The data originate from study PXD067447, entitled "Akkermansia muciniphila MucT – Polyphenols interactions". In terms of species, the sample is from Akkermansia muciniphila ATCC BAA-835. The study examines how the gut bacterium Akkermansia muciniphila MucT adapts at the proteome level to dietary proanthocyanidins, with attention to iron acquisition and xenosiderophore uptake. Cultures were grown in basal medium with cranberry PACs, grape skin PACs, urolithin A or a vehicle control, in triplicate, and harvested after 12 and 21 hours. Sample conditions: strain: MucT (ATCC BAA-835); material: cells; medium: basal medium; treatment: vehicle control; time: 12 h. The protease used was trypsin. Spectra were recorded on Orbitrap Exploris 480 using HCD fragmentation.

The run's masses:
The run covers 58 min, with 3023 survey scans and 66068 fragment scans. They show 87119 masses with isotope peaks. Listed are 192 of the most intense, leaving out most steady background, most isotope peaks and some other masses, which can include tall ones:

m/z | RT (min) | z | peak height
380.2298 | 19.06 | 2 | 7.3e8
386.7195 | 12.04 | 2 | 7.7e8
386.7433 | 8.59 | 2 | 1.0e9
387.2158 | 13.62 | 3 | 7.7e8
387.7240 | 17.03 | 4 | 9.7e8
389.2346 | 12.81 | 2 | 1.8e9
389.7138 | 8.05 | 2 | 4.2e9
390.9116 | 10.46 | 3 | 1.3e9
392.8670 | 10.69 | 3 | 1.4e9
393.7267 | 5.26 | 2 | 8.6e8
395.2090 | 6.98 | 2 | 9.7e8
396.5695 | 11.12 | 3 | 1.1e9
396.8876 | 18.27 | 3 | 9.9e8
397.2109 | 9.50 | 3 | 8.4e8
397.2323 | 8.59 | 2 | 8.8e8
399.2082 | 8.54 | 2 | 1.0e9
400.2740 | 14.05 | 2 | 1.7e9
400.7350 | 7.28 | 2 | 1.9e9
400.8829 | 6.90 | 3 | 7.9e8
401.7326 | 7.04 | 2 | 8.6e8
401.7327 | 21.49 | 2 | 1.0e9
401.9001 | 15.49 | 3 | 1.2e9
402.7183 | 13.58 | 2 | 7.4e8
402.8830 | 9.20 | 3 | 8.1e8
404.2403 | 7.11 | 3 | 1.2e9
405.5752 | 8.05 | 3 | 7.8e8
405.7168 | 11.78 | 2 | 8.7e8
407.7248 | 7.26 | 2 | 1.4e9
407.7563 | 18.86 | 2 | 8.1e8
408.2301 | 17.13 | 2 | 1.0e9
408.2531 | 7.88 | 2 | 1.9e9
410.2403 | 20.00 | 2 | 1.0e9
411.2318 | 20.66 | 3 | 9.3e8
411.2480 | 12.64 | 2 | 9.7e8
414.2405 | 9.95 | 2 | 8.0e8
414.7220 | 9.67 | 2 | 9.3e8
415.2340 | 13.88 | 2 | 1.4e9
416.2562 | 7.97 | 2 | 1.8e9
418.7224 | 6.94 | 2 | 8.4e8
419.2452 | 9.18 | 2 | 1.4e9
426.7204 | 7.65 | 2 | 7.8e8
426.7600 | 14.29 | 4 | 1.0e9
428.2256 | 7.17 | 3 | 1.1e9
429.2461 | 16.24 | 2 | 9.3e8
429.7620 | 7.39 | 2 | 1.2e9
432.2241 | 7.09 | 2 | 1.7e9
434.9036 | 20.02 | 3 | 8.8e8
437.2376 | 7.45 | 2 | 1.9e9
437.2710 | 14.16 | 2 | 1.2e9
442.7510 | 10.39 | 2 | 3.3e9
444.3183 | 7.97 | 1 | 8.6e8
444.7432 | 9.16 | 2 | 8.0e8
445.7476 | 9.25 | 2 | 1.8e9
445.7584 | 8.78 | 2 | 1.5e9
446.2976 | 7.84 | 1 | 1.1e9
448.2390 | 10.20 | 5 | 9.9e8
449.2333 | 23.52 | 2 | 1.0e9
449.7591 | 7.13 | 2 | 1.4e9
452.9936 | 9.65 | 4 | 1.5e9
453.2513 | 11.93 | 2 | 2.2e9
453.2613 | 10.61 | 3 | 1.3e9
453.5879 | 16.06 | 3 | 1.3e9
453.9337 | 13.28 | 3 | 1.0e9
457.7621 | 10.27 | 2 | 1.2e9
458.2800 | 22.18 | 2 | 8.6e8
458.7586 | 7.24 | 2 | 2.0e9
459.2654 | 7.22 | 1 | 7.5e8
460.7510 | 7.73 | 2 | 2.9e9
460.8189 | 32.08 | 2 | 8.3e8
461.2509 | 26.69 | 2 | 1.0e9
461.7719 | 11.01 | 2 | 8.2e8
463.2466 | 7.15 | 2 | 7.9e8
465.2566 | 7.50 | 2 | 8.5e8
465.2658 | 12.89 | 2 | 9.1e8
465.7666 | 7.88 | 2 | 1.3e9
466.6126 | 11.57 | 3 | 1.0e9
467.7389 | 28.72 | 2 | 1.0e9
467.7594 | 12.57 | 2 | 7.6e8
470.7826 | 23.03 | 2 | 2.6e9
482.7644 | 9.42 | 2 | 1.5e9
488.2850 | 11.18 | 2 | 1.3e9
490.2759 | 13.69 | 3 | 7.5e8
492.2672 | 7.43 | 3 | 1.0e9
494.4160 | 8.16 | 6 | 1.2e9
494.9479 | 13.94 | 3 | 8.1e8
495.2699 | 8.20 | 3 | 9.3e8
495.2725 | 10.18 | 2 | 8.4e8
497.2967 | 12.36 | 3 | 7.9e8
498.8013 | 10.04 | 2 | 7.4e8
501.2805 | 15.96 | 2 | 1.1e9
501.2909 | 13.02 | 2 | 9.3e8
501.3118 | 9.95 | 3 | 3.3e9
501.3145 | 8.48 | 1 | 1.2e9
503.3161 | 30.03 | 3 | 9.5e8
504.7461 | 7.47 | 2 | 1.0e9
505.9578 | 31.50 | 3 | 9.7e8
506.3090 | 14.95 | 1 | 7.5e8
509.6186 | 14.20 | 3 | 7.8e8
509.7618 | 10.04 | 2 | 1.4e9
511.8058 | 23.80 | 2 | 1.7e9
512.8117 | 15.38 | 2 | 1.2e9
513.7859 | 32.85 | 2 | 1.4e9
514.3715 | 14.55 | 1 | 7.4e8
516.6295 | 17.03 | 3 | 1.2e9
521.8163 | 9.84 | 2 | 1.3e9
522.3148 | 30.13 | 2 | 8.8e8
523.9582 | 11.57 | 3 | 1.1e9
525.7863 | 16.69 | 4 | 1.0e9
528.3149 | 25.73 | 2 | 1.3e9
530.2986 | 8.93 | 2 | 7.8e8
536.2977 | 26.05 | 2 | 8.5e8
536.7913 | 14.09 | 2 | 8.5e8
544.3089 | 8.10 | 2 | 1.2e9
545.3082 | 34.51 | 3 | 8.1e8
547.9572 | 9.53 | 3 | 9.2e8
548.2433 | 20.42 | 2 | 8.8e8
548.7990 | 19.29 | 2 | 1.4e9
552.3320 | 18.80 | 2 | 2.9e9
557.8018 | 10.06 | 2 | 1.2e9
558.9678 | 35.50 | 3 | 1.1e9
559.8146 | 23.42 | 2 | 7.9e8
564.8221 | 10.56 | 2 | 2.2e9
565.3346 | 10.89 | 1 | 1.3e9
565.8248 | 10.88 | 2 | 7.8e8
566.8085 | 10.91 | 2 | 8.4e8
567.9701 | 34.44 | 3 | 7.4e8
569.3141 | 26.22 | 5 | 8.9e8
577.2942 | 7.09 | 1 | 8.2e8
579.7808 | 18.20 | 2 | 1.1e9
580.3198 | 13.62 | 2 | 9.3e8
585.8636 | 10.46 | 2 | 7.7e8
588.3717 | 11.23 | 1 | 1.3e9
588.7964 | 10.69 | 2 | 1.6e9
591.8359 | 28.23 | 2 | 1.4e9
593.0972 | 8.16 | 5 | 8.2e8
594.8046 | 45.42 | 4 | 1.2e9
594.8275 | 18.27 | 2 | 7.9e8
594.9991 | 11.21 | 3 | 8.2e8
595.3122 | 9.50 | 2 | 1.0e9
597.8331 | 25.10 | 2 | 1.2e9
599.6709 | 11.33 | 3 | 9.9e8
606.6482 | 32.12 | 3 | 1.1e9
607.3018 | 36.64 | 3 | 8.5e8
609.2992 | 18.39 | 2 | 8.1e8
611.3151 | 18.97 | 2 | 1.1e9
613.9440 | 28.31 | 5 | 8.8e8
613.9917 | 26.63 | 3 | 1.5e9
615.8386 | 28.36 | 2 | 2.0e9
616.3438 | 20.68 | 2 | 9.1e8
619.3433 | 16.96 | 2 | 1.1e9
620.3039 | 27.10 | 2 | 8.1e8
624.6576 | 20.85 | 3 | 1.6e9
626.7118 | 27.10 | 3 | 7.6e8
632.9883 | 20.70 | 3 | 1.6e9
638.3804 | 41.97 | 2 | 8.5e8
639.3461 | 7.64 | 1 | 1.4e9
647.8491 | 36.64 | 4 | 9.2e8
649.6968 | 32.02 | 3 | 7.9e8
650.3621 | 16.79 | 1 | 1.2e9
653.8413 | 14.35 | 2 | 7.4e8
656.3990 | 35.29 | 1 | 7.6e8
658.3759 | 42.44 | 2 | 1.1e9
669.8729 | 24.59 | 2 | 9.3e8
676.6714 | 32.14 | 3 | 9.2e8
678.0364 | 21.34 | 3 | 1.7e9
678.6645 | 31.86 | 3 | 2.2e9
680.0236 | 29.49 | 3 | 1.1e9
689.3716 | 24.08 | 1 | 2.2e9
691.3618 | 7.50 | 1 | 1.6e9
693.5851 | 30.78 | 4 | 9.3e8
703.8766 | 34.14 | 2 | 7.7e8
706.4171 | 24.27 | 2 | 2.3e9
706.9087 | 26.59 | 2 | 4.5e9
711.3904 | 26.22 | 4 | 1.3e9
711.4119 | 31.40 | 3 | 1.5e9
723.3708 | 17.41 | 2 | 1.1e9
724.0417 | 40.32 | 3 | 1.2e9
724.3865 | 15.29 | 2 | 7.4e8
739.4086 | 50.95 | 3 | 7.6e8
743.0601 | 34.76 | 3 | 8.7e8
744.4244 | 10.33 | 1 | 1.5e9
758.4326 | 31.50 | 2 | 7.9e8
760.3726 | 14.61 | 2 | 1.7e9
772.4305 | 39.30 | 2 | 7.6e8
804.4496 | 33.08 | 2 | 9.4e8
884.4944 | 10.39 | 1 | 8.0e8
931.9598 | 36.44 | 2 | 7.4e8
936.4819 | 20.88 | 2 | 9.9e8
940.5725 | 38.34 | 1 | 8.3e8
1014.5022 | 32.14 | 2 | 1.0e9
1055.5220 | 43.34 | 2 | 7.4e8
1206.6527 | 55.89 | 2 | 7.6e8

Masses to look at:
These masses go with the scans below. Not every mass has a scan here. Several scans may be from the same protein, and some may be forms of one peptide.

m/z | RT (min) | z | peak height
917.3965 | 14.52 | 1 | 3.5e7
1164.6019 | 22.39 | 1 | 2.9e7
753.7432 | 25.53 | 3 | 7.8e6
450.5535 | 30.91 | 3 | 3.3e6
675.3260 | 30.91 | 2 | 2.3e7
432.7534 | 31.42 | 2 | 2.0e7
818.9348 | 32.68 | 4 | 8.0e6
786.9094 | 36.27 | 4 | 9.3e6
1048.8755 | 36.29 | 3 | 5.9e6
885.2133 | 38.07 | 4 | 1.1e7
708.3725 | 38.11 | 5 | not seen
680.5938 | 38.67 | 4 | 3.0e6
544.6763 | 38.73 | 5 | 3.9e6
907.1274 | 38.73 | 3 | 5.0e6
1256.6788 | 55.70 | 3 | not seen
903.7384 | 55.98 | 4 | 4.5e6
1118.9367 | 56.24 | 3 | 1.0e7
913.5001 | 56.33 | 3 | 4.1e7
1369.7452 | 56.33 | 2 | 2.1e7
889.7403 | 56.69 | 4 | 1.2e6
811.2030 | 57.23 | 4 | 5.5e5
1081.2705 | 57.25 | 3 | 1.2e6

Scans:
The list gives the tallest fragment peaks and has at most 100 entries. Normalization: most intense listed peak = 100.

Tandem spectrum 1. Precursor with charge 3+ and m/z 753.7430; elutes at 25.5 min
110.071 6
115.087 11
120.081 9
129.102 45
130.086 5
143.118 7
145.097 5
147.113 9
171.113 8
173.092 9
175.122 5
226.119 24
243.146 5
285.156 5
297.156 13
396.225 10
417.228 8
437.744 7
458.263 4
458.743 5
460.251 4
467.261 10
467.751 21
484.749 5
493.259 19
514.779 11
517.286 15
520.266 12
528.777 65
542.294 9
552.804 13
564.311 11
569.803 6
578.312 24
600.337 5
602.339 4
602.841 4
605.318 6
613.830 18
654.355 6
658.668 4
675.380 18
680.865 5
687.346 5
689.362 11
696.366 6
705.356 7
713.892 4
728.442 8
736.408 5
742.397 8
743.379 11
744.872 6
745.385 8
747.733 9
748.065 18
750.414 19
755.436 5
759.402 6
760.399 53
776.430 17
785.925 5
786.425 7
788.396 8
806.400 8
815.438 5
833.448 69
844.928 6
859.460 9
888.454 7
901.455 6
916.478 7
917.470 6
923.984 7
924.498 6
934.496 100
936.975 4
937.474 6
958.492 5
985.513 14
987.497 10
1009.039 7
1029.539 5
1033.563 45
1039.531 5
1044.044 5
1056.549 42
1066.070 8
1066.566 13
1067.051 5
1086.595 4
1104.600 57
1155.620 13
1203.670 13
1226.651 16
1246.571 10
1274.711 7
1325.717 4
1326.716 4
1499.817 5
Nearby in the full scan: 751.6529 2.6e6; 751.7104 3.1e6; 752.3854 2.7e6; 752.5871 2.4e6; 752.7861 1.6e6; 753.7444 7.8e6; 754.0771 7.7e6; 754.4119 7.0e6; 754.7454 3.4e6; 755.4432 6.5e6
First choice: KNGLEFAPQAVAVTGTGSRLDK
Match confidence: 99%
Runners-up: none close
From: Glucose-6-phosphate isomerase (pgi, B2UNS2)
Fragment ions: imm. F 120.08, y1-H2O 129.10, y1-NH3 130.09, int GL-CO 143.12, y1 147.11, int GL 171.11, b2-NH3 226.12, b2 243.15, int NGL 285.16, int APQ 297.16, b4-NH3 396.23, y8^2 417.23, y9-H2O^2 458.74, int PQAVA 467.26, y9^2 467.75, b9-NH3^2 484.75, b9^2 493.26, y10^2 517.29, b10-NH3^2 520.27, b10^2 528.78, b5 542.29, y11^2 552.80, b11-NH3^2 569.80, b11^2 578.31, y12^2 602.34, y12^2 iso1 602.84, b12-NH3^2 605.32, b12^2 613.83, b13-H2O^2 654.36, y6 675.38, b6 689.36, b14^2 713.89, b15^2 742.40, b7-NH3 743.38, prec-H2O^3 747.73, prec-NH3^3 748.07, y15^2 750.41, y7-NH3 759.40, b7 760.40, y7 776.43, y16^2 785.93, y16^2 iso1 786.43, y8-H2O 815.44, y8 833.45, y17^2 859.46, y9-H2O 916.48, y9-NH3 917.47, y18^2 923.98, y9 934.50, b9 985.51, y20^2 1009.04, y10 1033.56, b10 1056.55, y21^2 1066.07, y21^2 iso1 1066.57, y11-H2O 1086.60, y11 1104.60, b11 1155.62, y12 1203.67, b12 1226.65, y13 1274.71, b13 1325.72, b13 iso1 1326.72, y15 1499.82

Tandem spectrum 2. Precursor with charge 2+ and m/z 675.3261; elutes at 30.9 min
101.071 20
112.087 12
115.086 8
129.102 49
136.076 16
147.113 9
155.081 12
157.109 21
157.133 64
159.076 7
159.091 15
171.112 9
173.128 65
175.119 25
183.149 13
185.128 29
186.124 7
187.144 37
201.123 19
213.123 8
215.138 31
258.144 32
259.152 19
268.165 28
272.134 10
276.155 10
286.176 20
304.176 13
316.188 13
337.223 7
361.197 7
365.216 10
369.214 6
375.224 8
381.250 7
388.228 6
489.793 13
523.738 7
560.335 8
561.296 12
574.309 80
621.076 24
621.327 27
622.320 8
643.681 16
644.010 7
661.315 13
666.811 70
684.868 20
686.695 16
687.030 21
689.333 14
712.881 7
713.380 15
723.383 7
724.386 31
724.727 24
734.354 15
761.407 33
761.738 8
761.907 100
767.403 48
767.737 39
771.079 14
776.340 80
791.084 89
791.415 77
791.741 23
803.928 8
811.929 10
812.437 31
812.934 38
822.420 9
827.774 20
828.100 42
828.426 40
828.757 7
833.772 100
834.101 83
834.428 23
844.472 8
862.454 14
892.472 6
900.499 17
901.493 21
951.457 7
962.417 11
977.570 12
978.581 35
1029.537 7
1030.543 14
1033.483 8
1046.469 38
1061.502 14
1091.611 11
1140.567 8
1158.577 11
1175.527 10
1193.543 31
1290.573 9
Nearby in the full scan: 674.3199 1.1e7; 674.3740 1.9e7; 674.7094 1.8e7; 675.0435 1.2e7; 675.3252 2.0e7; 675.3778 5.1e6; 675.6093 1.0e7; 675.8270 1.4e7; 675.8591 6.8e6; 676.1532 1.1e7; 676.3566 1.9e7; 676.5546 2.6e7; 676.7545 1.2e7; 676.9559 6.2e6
First choice: RFPMEDWVGGR
Match confidence: 99%
Runners-up: none close
From: Glucose-6-phosphate isomerase (pgi, B2UNS2)
Fragment ions: imm. R-NH3 112.09, y1-H2O 157.11, imm. W 159.09, y1 175.12, y3-NH3 272.13, b2 304.18, y4 388.23, y9^2 523.74, y5 574.31, b5 661.32, prec-NH3^2 666.81, y6 689.33, b6 776.34, b7 962.42, y9 1046.47, b10 1175.53, y10 1193.54
Further peaks fit a co-eluting peptide: AITITPGPIQEGPWGKVEK/3 at m/z 674.37, with y1 147.11, b2 185.13, y2 276.16, b3 286.18, y3 375.22, y5 560.34, y9 1029.54

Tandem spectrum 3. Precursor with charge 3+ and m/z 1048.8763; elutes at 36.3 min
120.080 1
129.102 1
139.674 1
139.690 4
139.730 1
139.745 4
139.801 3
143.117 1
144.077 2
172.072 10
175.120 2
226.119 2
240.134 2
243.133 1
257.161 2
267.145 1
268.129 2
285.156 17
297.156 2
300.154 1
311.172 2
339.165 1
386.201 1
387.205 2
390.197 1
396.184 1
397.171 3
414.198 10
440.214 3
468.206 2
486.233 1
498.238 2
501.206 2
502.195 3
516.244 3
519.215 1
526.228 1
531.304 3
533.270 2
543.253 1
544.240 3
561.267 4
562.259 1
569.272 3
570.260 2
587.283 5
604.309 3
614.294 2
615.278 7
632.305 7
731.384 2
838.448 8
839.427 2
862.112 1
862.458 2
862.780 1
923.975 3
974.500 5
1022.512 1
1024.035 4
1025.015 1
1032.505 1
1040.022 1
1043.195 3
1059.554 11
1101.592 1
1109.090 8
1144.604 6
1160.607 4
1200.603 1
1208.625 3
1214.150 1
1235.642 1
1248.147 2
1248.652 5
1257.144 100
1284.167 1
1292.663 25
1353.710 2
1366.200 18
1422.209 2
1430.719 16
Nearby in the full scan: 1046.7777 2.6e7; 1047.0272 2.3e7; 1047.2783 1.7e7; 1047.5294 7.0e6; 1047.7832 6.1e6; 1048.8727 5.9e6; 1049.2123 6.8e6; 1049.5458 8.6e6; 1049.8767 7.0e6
First choice: NGLEFAPQAVAVTGTGSRLDKTAEAEGWLR
Match confidence: 99%
Runners-up: none close
From: Glucose-6-phosphate isomerase (pgi, B2UNS2)
Fragment ions: imm. F 120.08, a2 144.08, b2 172.07, y1 175.12, int PQ 226.12, int LE 243.13, a3 257.16, b3-H2O 267.15, b3-NH3 268.13, b3 285.16, int APQ 297.16, int GLE 300.15, a4 386.20, b4-H2O 396.18, b4-NH3 397.17, b4 414.20, int EGWL 486.23, y4 531.30, a5 533.27, b5-H2O 543.25, b5-NH3 544.24, b5 561.27, a6 604.31, b6-H2O 614.29, b6-NH3 615.28, b6 632.31, y6 731.38, y17^2 923.98, y18^2 974.50, y19^2 1024.04, y9 1032.51, prec-NH3^3 1043.20, y20^2 1059.55, y21^2 1109.09, y22^2 1144.60, y10 1160.61, y23^2 1208.63, y24-H2O^2 1248.15, y24-NH3^2 1248.65, y25-NH3^2 1284.17, y26^2 1366.20, y27-NH3^2 1422.21

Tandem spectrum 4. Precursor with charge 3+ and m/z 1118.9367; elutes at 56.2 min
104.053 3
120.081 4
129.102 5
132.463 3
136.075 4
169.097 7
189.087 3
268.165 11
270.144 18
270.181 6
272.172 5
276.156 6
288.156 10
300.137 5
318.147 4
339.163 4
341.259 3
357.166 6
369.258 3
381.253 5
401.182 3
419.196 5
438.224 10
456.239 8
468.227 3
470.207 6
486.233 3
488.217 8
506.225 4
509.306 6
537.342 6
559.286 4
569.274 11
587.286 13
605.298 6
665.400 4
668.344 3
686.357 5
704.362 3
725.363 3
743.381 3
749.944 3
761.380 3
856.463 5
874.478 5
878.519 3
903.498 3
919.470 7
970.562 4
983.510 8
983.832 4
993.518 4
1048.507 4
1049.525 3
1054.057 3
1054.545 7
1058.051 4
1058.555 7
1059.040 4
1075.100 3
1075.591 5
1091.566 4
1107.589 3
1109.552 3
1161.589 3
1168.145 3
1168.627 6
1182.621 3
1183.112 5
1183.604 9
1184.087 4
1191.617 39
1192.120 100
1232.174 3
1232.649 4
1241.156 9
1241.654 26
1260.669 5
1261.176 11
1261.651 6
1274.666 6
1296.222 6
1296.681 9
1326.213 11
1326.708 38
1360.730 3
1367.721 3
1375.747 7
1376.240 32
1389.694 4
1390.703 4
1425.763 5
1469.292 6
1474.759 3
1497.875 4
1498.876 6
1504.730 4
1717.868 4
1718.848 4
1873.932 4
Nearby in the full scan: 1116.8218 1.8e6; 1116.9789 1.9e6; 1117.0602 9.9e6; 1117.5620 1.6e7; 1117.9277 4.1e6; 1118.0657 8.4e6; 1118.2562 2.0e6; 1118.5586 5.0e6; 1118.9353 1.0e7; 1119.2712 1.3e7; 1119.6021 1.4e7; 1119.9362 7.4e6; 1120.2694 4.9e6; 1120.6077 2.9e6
First choice: TSVMSVVGLVPAVLQGVNVDDLLEGARLMDEK
Match confidence: 90%
Runners-up: none close
From: Glucose-6-phosphate isomerase (pgi, B2UNS2)
Fragment ions: imm. M 104.05, y1-H2O 129.10, b2 189.09, int VPA 268.17, b3-H2O 270.14, int VGL 270.18, y2 276.16, b3 288.16, int SVM-H2O 300.14, int SVM 318.15, int LVPA 381.25, b4-H2O 401.18, b4 419.20, b5-H2O 488.22, b5 506.23, int PAVLQ 509.31, b6-H2O 587.29, b6 605.30, b7-H2O 686.36, b7 704.36, b8-H2O 743.38, b8 761.38, b9-H2O 856.46, b9 874.48, y8 919.47, y9 1048.51, y19-NH3^2 1049.53, y19^2 1058.05, y19^2 iso1 1058.56, y20^2 1107.59, y10 1161.59, y22-H2O^2 1182.62, y22-NH3^2 1183.11, y22-NH3^2 iso1 1183.60, y22^2 1191.62, y22^2 iso1 1192.12, y23-H2O^2 1232.17, y23-NH3^2 1232.65, y23^2 1241.16, y11 1274.67, y25^2 1326.21, b27^2 1360.73, y26^2 1375.75, y12 1389.69, y12 iso1 1390.70, y13 1504.73, y15 1717.87, y17 1873.93

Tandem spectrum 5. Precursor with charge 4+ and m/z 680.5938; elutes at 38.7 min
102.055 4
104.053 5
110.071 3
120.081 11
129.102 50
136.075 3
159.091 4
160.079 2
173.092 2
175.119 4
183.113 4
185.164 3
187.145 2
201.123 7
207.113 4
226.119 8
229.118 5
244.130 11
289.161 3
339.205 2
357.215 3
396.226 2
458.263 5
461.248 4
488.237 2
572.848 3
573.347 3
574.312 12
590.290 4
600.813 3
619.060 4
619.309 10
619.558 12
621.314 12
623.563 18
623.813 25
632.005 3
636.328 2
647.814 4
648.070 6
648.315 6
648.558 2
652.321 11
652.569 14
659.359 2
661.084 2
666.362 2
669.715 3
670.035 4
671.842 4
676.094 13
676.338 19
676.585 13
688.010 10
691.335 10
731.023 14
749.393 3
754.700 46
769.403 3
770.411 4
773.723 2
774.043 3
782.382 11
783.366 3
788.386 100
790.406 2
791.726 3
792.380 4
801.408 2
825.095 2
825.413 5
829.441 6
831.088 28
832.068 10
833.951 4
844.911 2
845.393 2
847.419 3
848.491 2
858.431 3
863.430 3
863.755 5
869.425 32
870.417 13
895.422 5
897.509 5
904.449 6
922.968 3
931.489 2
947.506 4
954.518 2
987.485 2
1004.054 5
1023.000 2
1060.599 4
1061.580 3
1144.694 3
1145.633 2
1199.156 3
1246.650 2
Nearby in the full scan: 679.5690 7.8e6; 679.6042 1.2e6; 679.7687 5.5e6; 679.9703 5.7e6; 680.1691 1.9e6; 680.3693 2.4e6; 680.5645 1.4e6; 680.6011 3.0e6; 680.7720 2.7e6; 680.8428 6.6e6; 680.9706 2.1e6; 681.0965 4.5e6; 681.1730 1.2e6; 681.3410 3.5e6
First choice: LDKTAEAEGWLRRFPMEDWVGGR
Match confidence: 90%
Runners-up: none close
From: Glucose-6-phosphate isomerase (pgi, B2UNS2)
Fragment ions: imm. E 102.06, imm. M 104.05, imm. F 120.08, imm. W 159.09, int TA 173.09, y1 175.12, a2 201.12, b2 229.12, int DK 244.13, y3 289.16, b3-H2O 339.21, b3 357.22, b4 458.26, y5 574.31, y15^3 621.31, y21^4 623.56, y21^4 iso1 623.81, y22^4 652.32, y22^4 iso1 652.57, prec-H2O^4 676.09, prec-NH3^4 676.34, prec-NH3^4 iso1 676.59, y17^3 688.01, y18^3 731.02, y19^3 754.70, y20^3 788.39, y13-NH3^2 801.41, y21^3 831.09, b8 858.43, y22^3 869.43, y15-NH3^2 922.97, y16-NH3^2 987.49, y17-NH3^2 1023.00
Further peaks fit a co-eluting peptide: MGKGKGAVEGWVAVVRPGNILFEVGGVTESQAR/5 at m/z 680.57, with y4 461.25, y5 590.29, y6 691.34, y7 790.41, y9 904.45

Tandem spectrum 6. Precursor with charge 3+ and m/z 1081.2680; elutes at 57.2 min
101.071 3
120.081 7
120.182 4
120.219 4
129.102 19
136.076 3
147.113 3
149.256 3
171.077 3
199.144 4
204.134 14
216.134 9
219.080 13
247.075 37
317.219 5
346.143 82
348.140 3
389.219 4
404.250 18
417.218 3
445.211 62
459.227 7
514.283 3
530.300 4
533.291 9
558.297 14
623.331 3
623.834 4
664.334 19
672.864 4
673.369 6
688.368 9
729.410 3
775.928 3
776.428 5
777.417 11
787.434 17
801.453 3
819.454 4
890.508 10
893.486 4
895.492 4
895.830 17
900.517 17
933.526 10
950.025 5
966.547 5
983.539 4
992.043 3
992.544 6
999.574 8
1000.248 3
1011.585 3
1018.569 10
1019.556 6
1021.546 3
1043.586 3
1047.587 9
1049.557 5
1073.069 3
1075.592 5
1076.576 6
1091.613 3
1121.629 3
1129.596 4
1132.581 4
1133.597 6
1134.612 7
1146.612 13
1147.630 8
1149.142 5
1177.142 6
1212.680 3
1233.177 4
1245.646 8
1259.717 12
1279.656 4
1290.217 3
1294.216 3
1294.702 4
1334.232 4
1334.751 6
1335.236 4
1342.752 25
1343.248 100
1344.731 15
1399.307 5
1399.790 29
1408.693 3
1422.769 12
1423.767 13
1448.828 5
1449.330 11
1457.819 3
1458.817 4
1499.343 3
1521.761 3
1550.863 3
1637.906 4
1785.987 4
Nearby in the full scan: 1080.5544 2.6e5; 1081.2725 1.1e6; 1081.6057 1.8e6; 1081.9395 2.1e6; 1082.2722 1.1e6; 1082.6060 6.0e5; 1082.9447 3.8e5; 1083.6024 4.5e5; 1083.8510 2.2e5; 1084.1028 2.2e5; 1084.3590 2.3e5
First choice: DMVVLPYKDALVLFSKYLQQLIMESLGK
Match confidence: 90%
Runners-up: none close
From: Glucose-6-phosphate isomerase (pgi, B2UNS2)
Fragment ions: imm. Q 101.07, imm. F 120.08, y1-H2O 129.10, imm. Y 136.08, y1 147.11, int VV 199.14, y2 204.13, int SK 216.13, a2 219.08, b2 247.08, y3 317.22, b3 346.14, y7^2 389.22, y4 404.25, a4 417.22, b4 445.21, a5 530.30, y5 533.29, b5 558.30, b11^2 623.33, b11^2 iso1 623.83, y6 664.33, b12^2 672.86, b12^2 iso1 673.37, int PYKDAL 688.37, b13^2 729.41, y13^2 775.93, y13^2 iso1 776.43, y7 777.42, y14^2 819.45, y8 890.51, b17-NH3^2 983.54, b17^2 992.04, b17^2 iso1 992.54, y9 1018.57, prec-NH3^3 1075.59, y10-NH3 1129.60, b10 1132.58, y10 1146.61, y21^2 1212.68, b21^2 1233.18, b11 1245.65, y11 1259.72, y22^2 1294.22, y23-NH3^2 1334.23, y23^2 1342.75, b12 1344.73, y24^2 1399.31, y12 1422.77, y12 iso1 1423.77, y25^2 1448.83, y25^2 iso1 1449.33, b13 1457.82, b13 iso1 1458.82, y13 1550.86, y14 1637.91

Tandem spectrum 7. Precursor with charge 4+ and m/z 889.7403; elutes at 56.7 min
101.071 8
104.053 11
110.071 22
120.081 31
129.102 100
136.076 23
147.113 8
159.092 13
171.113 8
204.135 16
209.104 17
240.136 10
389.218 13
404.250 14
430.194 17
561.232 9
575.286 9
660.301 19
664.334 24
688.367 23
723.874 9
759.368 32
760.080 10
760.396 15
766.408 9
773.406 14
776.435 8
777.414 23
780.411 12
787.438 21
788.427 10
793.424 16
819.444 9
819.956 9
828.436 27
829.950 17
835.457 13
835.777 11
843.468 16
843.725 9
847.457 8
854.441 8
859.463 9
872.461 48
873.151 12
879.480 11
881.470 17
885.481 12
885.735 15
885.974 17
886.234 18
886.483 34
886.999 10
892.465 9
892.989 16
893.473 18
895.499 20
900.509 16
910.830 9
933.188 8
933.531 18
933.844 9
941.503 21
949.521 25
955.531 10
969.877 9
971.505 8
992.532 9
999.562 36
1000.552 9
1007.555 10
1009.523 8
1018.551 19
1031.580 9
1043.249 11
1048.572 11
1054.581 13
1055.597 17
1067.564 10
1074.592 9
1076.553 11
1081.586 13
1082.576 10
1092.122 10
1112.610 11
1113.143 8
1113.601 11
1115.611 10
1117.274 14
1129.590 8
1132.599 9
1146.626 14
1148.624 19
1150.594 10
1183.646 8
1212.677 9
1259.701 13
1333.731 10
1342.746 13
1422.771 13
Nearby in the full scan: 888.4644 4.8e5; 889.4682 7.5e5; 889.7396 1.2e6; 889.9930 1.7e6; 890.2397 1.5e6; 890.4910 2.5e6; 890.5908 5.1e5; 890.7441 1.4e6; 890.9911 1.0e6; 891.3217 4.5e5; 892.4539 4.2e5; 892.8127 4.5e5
Relative to scan 6, the neutral mass is about 314.15 Da heavier. Shared peaks include that scan's y7^2, y9, y10, y11, y12, y14^2, y21^2 and y23^2. Moved by the same mass, divided by the ion's charge: scan 6's b2 to 561.23 (b5 here), b3 to 660.30 (b6 here), b4 to 759.37 (b7 here), b5 to 872.46 (b8 here), b11^2 to 780.41 (b14^2 here).
First choice: GEKDMVVLPYKDALVLFSKYLQQLIMESLGK
Match confidence: 99%
Runners-up: none close
From: Glucose-6-phosphate isomerase (pgi, B2UNS2)
Fragment ions: imm. Q 101.07, imm. M 104.05, imm. F 120.08, y1-H2O 129.10, imm. Y 136.08, y1 147.11, int LG 171.11, y2 204.14, y7^2 389.22, y4 404.25, b4 430.19, b5 561.23, int PYKDA 575.29, b6 660.30, y6 664.33, int PYKDAL 688.37, b13^2 723.87, b7 759.37, y7-NH3 760.40, b20^3 766.41, y7 777.41, b14^2 780.41, y14^2 819.44, b15^2 829.95, b8-H2O 854.44, b8 872.46, prec-NH3^4 885.48, prec-NH3^4 iso1 885.74, b16^2 886.48, y15^2 892.99, y23^3 895.50, y24^3 933.19, y16^2 949.52, y9-H2O 1000.55, y9 1018.55, y18^2 1055.60, b19^2 1067.56, y10-NH3 1129.59, y10 1146.63, y20^2 1148.62, y21^2 1212.68, y11 1259.70, b23^2 1333.73, y23^2 1342.75, y12 1422.77

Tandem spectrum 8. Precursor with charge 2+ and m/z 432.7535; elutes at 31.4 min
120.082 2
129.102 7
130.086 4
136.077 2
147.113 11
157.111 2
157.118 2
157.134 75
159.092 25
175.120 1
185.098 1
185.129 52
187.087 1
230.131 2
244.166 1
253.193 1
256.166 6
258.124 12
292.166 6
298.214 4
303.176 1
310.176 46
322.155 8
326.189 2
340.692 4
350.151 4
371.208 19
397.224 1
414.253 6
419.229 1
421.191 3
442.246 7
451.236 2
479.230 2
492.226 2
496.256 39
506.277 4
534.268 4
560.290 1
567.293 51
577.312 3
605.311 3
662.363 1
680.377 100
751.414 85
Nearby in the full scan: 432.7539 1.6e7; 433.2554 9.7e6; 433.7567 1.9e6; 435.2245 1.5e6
First choice: LALAWYK
Match confidence: 99%
Runners-up: none close
From: Glucose-6-phosphate isomerase (pgi, B2UNS2)
Fragment ions: y1-H2O 129.10, y1-NH3 130.09, imm. Y 136.08, y1 147.11, a2 157.13, imm. W 159.09, b2 185.13, int AW-CO 230.13, int ALA 256.17, int AW 258.12, y2-H2O 292.17, b3 298.21, y2 310.18, int WY-CO 322.16, y5^2 340.69, int WY 350.15, int LAW 371.21, int AWY 421.19, int ALAW 442.25, y3-NH3 479.23, y3 496.26, int LAWY 534.27, y4 567.29, y5 680.38, y6 751.41

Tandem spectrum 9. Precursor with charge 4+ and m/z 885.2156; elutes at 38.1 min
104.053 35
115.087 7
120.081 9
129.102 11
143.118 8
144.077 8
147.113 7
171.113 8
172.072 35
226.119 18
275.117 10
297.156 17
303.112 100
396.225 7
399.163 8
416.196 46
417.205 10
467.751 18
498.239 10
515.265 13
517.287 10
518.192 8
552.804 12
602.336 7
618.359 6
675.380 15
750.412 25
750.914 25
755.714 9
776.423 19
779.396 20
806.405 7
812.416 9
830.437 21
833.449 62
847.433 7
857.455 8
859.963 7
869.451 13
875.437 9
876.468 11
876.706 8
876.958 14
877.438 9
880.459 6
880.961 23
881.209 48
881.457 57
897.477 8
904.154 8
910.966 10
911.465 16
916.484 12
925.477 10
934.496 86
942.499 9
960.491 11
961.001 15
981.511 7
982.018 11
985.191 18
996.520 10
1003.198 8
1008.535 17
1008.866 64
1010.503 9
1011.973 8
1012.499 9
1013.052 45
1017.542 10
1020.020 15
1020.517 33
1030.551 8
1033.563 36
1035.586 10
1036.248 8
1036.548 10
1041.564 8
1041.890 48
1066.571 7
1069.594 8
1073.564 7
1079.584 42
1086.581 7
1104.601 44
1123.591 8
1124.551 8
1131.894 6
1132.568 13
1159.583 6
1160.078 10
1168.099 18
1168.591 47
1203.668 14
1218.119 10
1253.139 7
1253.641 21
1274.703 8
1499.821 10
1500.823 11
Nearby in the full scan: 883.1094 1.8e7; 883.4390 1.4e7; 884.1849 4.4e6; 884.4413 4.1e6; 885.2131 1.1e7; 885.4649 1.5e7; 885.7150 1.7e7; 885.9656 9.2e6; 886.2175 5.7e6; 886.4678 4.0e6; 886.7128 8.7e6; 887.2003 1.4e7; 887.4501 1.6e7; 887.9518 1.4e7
Relative to scan 1, the neutral mass is about 1278.63 Da heavier. Recurring here: scan 1's y10^2, y11, y11^2, y12, y12^2, y13, y15 and y15^2. Moved by the same mass, divided by the ion's charge: scan 1's b9^2 to 1132.57 (b20^2 here), b12^2 to 1253.14 (b23^2 here).
First choice: NGMLVAQDFFRKNGLEFAPQAVAVTGTGSRLDK
Match confidence: 99%
Runners-up: none close
From: Glucose-6-phosphate isomerase (pgi, B2UNS2)
Fragment ions: imm. M 104.05, imm. F 120.08, y1-H2O 129.10, int VA-CO 143.12, a2 144.08, y1 147.11, int VA 171.11, b2 172.07, int PQ 226.12, a3 275.12, int APQ 297.16, b3 303.11, int PQAV 396.23, b4 416.20, y9^2 467.75, b5-NH3 498.24, b5 515.27, y10^2 517.29, y11^2 552.80, y12^2 602.34, y5 618.36, y6 675.38, y15^2 750.41, y15^2 iso1 750.91, y7 776.42, y8 833.45, prec-NH3^4 880.96, prec-NH3^4 iso1 881.21, prec-NH3^4 iso2 881.46, b16^2 910.97, b16^2 iso1 911.47, y9-H2O 916.48, y9 934.50, y28^3 1008.54, b18^2 1020.02, b18^2 iso1 1020.52, y10 1033.56, y11-H2O 1086.58, y11 1104.60, b20^2 1132.57, b21-NH3^2 1159.58, b21-NH3^2 iso1 1160.08, y12 1203.67, b23^2 1253.14, y13 1274.70, y15 1499.82, y15 iso1 1500.82

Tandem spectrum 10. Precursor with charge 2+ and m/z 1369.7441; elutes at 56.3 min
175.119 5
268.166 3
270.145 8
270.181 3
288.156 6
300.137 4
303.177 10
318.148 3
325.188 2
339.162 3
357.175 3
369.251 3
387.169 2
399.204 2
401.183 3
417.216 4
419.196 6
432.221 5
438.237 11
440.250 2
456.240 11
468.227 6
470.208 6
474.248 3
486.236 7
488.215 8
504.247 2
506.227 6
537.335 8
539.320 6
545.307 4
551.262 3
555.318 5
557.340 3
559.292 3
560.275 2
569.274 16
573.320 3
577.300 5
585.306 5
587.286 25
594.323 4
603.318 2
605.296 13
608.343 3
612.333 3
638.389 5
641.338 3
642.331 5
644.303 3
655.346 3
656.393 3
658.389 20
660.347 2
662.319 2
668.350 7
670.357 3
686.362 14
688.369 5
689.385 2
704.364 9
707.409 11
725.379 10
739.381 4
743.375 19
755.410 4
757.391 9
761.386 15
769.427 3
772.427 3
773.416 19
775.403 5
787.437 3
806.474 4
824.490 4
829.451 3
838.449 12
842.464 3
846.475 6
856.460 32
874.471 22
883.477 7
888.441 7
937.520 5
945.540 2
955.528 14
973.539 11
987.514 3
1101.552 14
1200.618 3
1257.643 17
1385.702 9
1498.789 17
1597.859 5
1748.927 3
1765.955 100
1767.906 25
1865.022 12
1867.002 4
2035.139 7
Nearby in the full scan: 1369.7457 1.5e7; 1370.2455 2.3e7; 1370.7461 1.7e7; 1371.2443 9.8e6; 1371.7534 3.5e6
Against scan 4, the neutral mass is about 616.31 Da lighter. Shared peaks include scan 4's b3, b4, b5, b6, b7, b8 and b9. Shifted by that mass, divided by the ion's charge: that scan's y15 to 1101.55 (y10 here), y17 to 1257.64 (y12 here), y22^2 to 883.48 (y17^2 here).
First choice: TSVMSVVGLVPAVLQGVNVDDLLEGAR
Match confidence: 99%
Runners-up: none close
From: Glucose-6-phosphate isomerase (pgi, B2UNS2)
Fragment ions: y1 175.12, int VPA 268.17, b3-H2O 270.15, int VGL 270.18, b3 288.16, int SVM-H2O 300.14, y3 303.18, int SVM 318.15, int VVGL 369.25, b4-H2O 401.18, int VMSV 417.22, b4 419.20, y4 432.22, b5-H2O 488.22, b5 506.23, y5 545.31, a6 577.30, b6-H2O 587.29, b6 605.30, y6 658.39, b7 704.36, b8-H2O 743.38, y7-H2O 755.41, b8 761.39, y7 773.42, a9 846.48, b9-H2O 856.46, b9 874.47, y17^2 883.48, y8 888.44, a10 945.54, b10-H2O 955.53, b10 973.54, y9 987.51, y10 1101.55, y11 1200.62, y12 1257.64, y13 1385.70, y14 1498.79, y15 1597.86, y17-NH3 1748.93, y17 1765.96, y18 1865.02

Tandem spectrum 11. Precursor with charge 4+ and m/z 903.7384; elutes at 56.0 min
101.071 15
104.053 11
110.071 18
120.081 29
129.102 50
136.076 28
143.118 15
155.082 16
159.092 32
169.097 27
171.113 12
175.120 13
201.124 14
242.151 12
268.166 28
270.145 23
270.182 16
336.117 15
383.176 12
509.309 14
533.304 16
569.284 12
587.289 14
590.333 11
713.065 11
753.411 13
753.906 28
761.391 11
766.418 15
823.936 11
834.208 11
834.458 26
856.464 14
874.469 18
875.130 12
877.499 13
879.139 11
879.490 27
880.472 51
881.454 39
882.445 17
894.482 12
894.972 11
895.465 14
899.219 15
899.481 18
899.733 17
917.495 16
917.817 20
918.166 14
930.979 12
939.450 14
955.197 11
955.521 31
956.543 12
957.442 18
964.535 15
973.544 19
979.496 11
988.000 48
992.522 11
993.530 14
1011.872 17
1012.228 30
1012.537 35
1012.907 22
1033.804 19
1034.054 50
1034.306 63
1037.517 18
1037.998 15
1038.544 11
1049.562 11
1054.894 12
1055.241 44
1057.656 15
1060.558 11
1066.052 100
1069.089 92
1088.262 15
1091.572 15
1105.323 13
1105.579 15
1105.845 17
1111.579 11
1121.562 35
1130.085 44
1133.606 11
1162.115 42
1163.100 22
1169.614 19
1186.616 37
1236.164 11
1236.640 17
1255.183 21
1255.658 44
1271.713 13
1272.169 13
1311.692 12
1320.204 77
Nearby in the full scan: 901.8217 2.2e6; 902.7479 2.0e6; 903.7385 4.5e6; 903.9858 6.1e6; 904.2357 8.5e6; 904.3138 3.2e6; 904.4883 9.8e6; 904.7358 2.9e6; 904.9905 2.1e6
Compared with scan 4, the neutral mass is about 257.14 Da heavier. Shared peaks include scan 4's b8 and b9. Moved by the same mass, divided by the ion's charge: scan 4's y2 to 533.30 (y4 here), y19^2 to 1186.62 (y21^2 here), y20^2 to 1236.16 (y22^2 here), y22^2 to 1320.20 (y24^2 here).
First choice: TSVMSVVGLVPAVLQGVNVDDLLEGARLMDEKTR
Match confidence: 90%
Runners-up: none close
From: Glucose-6-phosphate isomerase (pgi, B2UNS2)
Fragment ions: imm. Q 101.07, imm. M 104.05, y1 175.12, int VPA 268.17, b3-H2O 270.15, int VGL 270.18, int PAVLQ 509.31, y4 533.30, b6-H2O 587.29, b8 761.39, y13^2 766.42, y14^2 823.94, b9-H2O 856.46, b9 874.47, y24^3 880.47, y15^2 881.45, prec-H2O^4 899.22, prec-NH3^4 899.48, prec-NH3^4 iso1 899.73, y16^2 930.98, b10-H2O 955.52, b10 973.54, y17-NH3^2 979.50, y17^2 988.00, y18^2 1037.52, y19^2 1066.05, y20-NH3^2 1121.56, y20^2 1130.09, y21^2 1186.62, y22^2 1236.16, y24-NH3^2 1311.69, y24^2 1320.20

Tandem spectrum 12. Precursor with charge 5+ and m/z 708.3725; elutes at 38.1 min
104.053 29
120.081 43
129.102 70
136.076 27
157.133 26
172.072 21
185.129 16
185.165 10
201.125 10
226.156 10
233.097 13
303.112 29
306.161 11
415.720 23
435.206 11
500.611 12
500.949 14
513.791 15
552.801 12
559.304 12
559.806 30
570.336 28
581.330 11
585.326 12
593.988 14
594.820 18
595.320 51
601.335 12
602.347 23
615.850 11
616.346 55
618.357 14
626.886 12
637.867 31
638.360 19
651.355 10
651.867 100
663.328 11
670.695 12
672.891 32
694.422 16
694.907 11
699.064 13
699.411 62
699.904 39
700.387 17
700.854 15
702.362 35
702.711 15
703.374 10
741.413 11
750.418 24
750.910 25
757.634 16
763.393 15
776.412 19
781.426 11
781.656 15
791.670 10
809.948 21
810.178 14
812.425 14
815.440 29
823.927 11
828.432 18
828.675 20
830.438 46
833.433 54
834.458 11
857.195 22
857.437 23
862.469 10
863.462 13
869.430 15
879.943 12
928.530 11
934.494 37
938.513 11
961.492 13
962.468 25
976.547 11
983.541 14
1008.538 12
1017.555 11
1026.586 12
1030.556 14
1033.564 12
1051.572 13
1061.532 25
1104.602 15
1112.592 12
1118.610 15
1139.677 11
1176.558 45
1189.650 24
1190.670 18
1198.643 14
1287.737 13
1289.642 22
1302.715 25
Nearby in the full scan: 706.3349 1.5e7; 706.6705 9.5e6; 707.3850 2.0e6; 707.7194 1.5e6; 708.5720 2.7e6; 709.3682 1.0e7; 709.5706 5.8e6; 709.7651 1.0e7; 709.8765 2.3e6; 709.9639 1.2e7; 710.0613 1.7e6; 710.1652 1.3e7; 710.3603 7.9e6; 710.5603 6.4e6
The same neutral mass as scan 9, in a different charge state and at about the same time. Recurring here: that scan's y8, y9, y10, y11, y11^2, y12^2, y15^2 and y28^3.
First choice: NGMLVAQDFFRKNGLEFAPQAVAVTGTGSRLDK
Match confidence: 90%
Runners-up: none close
From: Glucose-6-phosphate isomerase (pgi, B2UNS2)
Fragment ions: imm. M 104.05, imm. F 120.08, y1-H2O 129.10, b2 172.07, b3 303.11, y15^3 500.61, y15^3 iso1 500.95, y11^2 552.80, y5-NH3 601.34, y12^2 602.35, y5 618.36, y13^2 637.87, y15-H2O^2 741.41, y15^2 750.42, y7 776.41, y8-H2O 815.44, y8 833.43, y9 934.49, y28^3 1008.54, y10 1033.56, y11 1104.60

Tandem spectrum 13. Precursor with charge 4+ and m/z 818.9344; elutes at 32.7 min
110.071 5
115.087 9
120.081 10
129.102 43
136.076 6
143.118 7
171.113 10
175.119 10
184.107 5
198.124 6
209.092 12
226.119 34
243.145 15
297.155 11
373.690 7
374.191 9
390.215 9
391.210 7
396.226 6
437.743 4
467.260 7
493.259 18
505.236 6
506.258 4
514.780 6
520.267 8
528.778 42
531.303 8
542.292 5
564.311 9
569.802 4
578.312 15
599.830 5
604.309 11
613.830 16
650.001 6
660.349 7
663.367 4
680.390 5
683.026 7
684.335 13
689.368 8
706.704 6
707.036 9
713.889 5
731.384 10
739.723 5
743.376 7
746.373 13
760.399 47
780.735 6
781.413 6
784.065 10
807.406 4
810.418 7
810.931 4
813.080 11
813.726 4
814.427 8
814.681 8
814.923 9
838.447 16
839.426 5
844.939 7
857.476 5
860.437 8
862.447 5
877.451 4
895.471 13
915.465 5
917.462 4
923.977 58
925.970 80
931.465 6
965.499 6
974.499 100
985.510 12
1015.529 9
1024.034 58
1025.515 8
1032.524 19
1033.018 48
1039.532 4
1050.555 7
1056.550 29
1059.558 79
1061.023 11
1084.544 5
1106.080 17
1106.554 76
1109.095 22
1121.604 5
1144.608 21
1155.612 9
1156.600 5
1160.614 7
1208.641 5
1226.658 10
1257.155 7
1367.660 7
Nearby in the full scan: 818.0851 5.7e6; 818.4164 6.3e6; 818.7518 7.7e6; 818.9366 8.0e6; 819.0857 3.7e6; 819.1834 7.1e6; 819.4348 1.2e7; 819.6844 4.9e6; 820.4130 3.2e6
Relative to scan 3, this peptide measures about 128.10 Da heavier. Recurring here: scan 3's y10, y17^2, y18^2, y19^2, y20^2, y21^2, y22^2 and y23^2. Moved by the same mass: scan 3's b4 to 542.29 (b5 here), b5 to 689.37 (b6 here), b6 to 760.40 (b7 here).
First choice: KNGLEFAPQAVAVTGTGSRLDKTAEAEGWLR
Match confidence: 99%
Runners-up: none close
From: Glucose-6-phosphate isomerase (pgi, B2UNS2)
Fragment ions: imm. F 120.08, int GL-CO 143.12, int GL 171.11, y1 175.12, b4-H2O^2 198.12, b2-NH3 226.12, b2 243.15, int APQ 297.16, b4-NH3 396.23, int PQAVA 467.26, b9^2 493.26, b10-NH3^2 520.27, b10^2 528.78, y4 531.30, b5 542.29, b11-NH3^2 569.80, b11^2 578.31, b12^2 613.83, y18^3 650.00, y5 660.35, b13^2 663.37, y19^3 683.03, b6 689.37, y20^3 706.70, y20^3 iso1 707.04, b14^2 713.89, y6 731.38, y21^3 739.72, b7-NH3 743.38, b7 760.40, b23^3 781.41, prec-H2O^4 814.43, prec-NH3^4 814.68, y24^3 838.45, y15^2 844.94, y7 860.44, y16^2 895.47, y17-NH3^2 915.47, y17^2 923.98, y8 931.47, y18-H2O^2 965.50, y18^2 974.50, b9 985.51, y19-NH3^2 1015.53, y19^2 1024.03, y9 1032.52, b10-NH3 1039.53, y20-H2O^2 1050.56, b10 1056.55, y20^2 1059.56, y21^2 1109.10, y22^2 1144.61, b11 1155.61, y10 1160.61, y23^2 1208.64, b12 1226.66, y24^2 1257.16

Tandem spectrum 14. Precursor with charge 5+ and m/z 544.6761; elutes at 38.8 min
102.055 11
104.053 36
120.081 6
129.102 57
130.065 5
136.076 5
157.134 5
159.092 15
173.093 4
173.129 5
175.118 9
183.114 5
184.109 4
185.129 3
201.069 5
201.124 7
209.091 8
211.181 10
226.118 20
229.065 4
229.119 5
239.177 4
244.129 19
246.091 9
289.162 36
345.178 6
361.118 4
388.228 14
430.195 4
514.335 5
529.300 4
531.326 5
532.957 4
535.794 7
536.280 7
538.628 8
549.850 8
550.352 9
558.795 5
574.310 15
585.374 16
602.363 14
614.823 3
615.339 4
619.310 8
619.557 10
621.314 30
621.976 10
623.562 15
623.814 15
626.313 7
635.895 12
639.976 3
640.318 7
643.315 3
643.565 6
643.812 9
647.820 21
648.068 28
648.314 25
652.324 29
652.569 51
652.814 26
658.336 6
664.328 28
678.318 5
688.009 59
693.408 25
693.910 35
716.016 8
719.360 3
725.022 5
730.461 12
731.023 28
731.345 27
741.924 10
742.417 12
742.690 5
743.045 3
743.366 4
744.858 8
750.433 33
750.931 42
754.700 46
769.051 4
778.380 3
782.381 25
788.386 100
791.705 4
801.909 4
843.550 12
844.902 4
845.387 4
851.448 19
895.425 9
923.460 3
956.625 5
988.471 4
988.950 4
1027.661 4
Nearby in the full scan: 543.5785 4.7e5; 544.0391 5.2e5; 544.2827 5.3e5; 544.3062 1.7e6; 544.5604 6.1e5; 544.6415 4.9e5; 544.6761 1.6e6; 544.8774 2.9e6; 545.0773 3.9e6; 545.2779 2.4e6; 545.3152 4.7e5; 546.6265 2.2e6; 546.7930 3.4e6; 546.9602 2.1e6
Same neutral mass as scan 5, at another charge and at about the same time. Recurring here: scan 5's y1, y3, y5, y15^3, y17^3, y18^3, y19^3 and y20^3.
First choice: LDKTAEAEGWLRRFPMEDWVGGR
Match confidence: 99%
Runners-up: none close
From: Glucose-6-phosphate isomerase (pgi, B2UNS2)
Fragment ions: imm. E 102.06, imm. M 104.05, imm. F 120.08, imm. W 159.09, y1 175.12, a2 201.12, b2 229.12, y3 289.16, int DKT 345.18, y4 388.23, b5 529.30, y5 574.31, y15^3 621.31, b6 658.34, y16^3 664.33, y17^3 688.01, b18^3 716.02, y18^3 731.02, y12-NH3^2 744.86, y19^3 754.70, y20^3 788.39

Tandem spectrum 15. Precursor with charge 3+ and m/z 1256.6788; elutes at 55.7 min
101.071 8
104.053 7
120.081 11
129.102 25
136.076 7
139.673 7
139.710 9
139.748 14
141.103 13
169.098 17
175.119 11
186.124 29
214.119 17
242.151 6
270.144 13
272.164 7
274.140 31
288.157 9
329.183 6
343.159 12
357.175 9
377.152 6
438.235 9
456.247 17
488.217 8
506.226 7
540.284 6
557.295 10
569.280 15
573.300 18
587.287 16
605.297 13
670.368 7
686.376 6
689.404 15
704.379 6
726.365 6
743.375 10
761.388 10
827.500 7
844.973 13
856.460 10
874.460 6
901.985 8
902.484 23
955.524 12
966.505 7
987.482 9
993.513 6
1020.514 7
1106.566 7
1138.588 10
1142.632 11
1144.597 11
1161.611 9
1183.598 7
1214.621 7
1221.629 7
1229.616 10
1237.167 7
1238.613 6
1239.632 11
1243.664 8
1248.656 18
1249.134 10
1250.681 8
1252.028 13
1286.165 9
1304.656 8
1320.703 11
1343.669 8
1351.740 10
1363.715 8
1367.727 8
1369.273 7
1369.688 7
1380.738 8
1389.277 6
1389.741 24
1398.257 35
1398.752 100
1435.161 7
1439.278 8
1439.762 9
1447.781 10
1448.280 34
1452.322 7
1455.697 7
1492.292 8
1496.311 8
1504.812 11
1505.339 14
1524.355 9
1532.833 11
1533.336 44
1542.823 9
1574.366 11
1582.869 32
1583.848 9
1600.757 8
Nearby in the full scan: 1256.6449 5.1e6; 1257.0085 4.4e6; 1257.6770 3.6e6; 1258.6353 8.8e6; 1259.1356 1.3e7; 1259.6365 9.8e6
Relative to scan 11, this peptide measures about 156.09 Da heavier. The peaks in common include scan 11's b8, b9 and y1. Shifted by that mass, divided by the ion's charge: that scan's y4 to 689.40 (y5 here), y14^2 to 901.99 (y15^2 here), y24^2 to 1398.26 (y25^2 here).
First choice: TSVMSVVGLVPAVLQGVNVDDLLEGARLMDEKTRR
Match confidence: 90%
Runners-up: none close
From: Glucose-6-phosphate isomerase (pgi, B2UNS2)
Fragment ions: imm. Q 101.07, imm. M 104.05, y1 175.12, b3-H2O 270.14, b3 288.16, b5-H2O 488.22, b5 506.23, b6-H2O 587.29, b6 605.30, y5 689.40, b8-H2O 743.38, b8 761.39, b9-H2O 856.46, b9 874.46, y15^2 901.99, b10-H2O 955.52, y19-H2O^2 1106.57, prec-H2O^3 1250.68, b27-H2O^2 1351.74, y25-NH3^2 1389.74, y25^2 1398.26, y25^2 iso1 1398.75, y26-NH3^2 1439.28, y26^2 1447.78, y26^2 iso1 1448.28, y28^2 1532.83

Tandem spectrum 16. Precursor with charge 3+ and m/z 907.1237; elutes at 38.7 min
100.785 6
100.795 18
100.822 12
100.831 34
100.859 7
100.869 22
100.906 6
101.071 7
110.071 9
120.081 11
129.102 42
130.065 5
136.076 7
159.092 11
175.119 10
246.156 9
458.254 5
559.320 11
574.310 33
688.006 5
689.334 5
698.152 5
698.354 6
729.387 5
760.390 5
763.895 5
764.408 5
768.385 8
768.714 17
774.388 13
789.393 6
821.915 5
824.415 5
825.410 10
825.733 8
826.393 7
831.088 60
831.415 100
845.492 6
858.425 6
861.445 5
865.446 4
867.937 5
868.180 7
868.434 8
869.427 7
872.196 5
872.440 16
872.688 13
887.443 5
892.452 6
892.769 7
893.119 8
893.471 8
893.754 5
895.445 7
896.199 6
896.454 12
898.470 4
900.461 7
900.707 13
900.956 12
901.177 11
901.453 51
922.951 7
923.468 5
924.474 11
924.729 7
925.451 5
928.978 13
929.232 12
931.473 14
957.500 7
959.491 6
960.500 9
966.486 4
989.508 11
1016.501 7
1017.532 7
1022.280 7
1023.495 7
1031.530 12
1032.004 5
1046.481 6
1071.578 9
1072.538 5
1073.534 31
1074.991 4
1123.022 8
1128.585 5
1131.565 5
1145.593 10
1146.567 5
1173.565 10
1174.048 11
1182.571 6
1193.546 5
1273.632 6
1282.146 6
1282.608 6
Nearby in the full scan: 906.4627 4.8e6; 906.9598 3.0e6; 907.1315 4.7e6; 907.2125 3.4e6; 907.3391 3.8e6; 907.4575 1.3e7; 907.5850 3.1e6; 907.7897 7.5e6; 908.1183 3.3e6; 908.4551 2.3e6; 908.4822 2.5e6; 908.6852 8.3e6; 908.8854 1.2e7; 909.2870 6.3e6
The same neutral mass as scan 5, in a different charge state and at about the same time. Recurring here: that scan's b4, b8, y1, y5, y21^3 and y22^3.
First choice: LDKTAEAEGWLRRFPMEDWVGGR
Match confidence: 90%
Runners-up: none close
From: Glucose-6-phosphate isomerase (pgi, B2UNS2)
Fragment ions: imm. F 120.08, imm. W 159.09, y1 175.12, b4 458.25, y5 574.31, y6 689.33, b7 729.39, b13^2 763.90, y21^3 831.09, y21^3 iso1 831.42, b8 858.43, y22^3 869.43, prec-NH3^3 901.45, y15-NH3^2 922.95, y15^2 931.47, y9 1046.48, b18^2 1073.53, y19-NH3^2 1123.02, y19^2 1131.57, y20-NH3^2 1173.57, y10 1193.55

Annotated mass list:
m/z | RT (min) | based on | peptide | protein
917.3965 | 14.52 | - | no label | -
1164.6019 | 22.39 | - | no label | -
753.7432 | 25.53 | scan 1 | KNGLEFAPQAVAVTGTGSRLDK | pgi
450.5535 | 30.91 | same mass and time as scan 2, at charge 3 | RFPMEDWVGGR | pgi
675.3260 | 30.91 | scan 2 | RFPMEDWVGGR | pgi
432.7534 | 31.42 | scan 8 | LALAWYK | pgi
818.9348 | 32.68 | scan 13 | KNGLEFAPQAVAVTGTGSRLDKTAEAEGWLR | pgi
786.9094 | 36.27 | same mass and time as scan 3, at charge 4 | NGLEFAPQAVAVTGTGSRLDKTAEAEGWLR | pgi
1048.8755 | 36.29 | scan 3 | NGLEFAPQAVAVTGTGSRLDKTAEAEGWLR | pgi
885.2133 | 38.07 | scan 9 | NGMLVAQDFFRKNGLEFAPQAVAVTGTGSRLDK | pgi
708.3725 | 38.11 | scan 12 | NGMLVAQDFFRKNGLEFAPQAVAVTGTGSRLDK | pgi
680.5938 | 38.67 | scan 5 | LDKTAEAEGWLRRFPMEDWVGGR | pgi
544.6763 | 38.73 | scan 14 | LDKTAEAEGWLRRFPMEDWVGGR | pgi
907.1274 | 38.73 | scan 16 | LDKTAEAEGWLRRFPMEDWVGGR | pgi
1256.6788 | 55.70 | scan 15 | TSVMSVVGLVPAVLQGVNVDDLLEGARLMDEKTRR | pgi
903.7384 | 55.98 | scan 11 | TSVMSVVGLVPAVLQGVNVDDLLEGARLMDEKTR | pgi
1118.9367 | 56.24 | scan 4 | TSVMSVVGLVPAVLQGVNVDDLLEGARLMDEK | pgi
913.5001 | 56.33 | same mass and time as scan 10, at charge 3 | TSVMSVVGLVPAVLQGVNVDDLLEGAR | pgi
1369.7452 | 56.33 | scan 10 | TSVMSVVGLVPAVLQGVNVDDLLEGAR | pgi
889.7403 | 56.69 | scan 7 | GEKDMVVLPYKDALVLFSKYLQQLIMESLGK | pgi
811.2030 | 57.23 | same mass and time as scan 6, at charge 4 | DMVVLPYKDALVLFSKYLQQLIMESLGK | pgi
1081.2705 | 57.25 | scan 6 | DMVVLPYKDALVLFSKYLQQLIMESLGK | pgi

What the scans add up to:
- Scans 1, 2, 3, 4, 5, 6, 7, 8, 9, 10, 11, 12, 13, 14, 15 and 16: 13 peptides of Glucose-6-phosphate isomerase (pgi, B2UNS2). These scans cover residues 179-266, 277-283 and 289-319 of its 515 residues.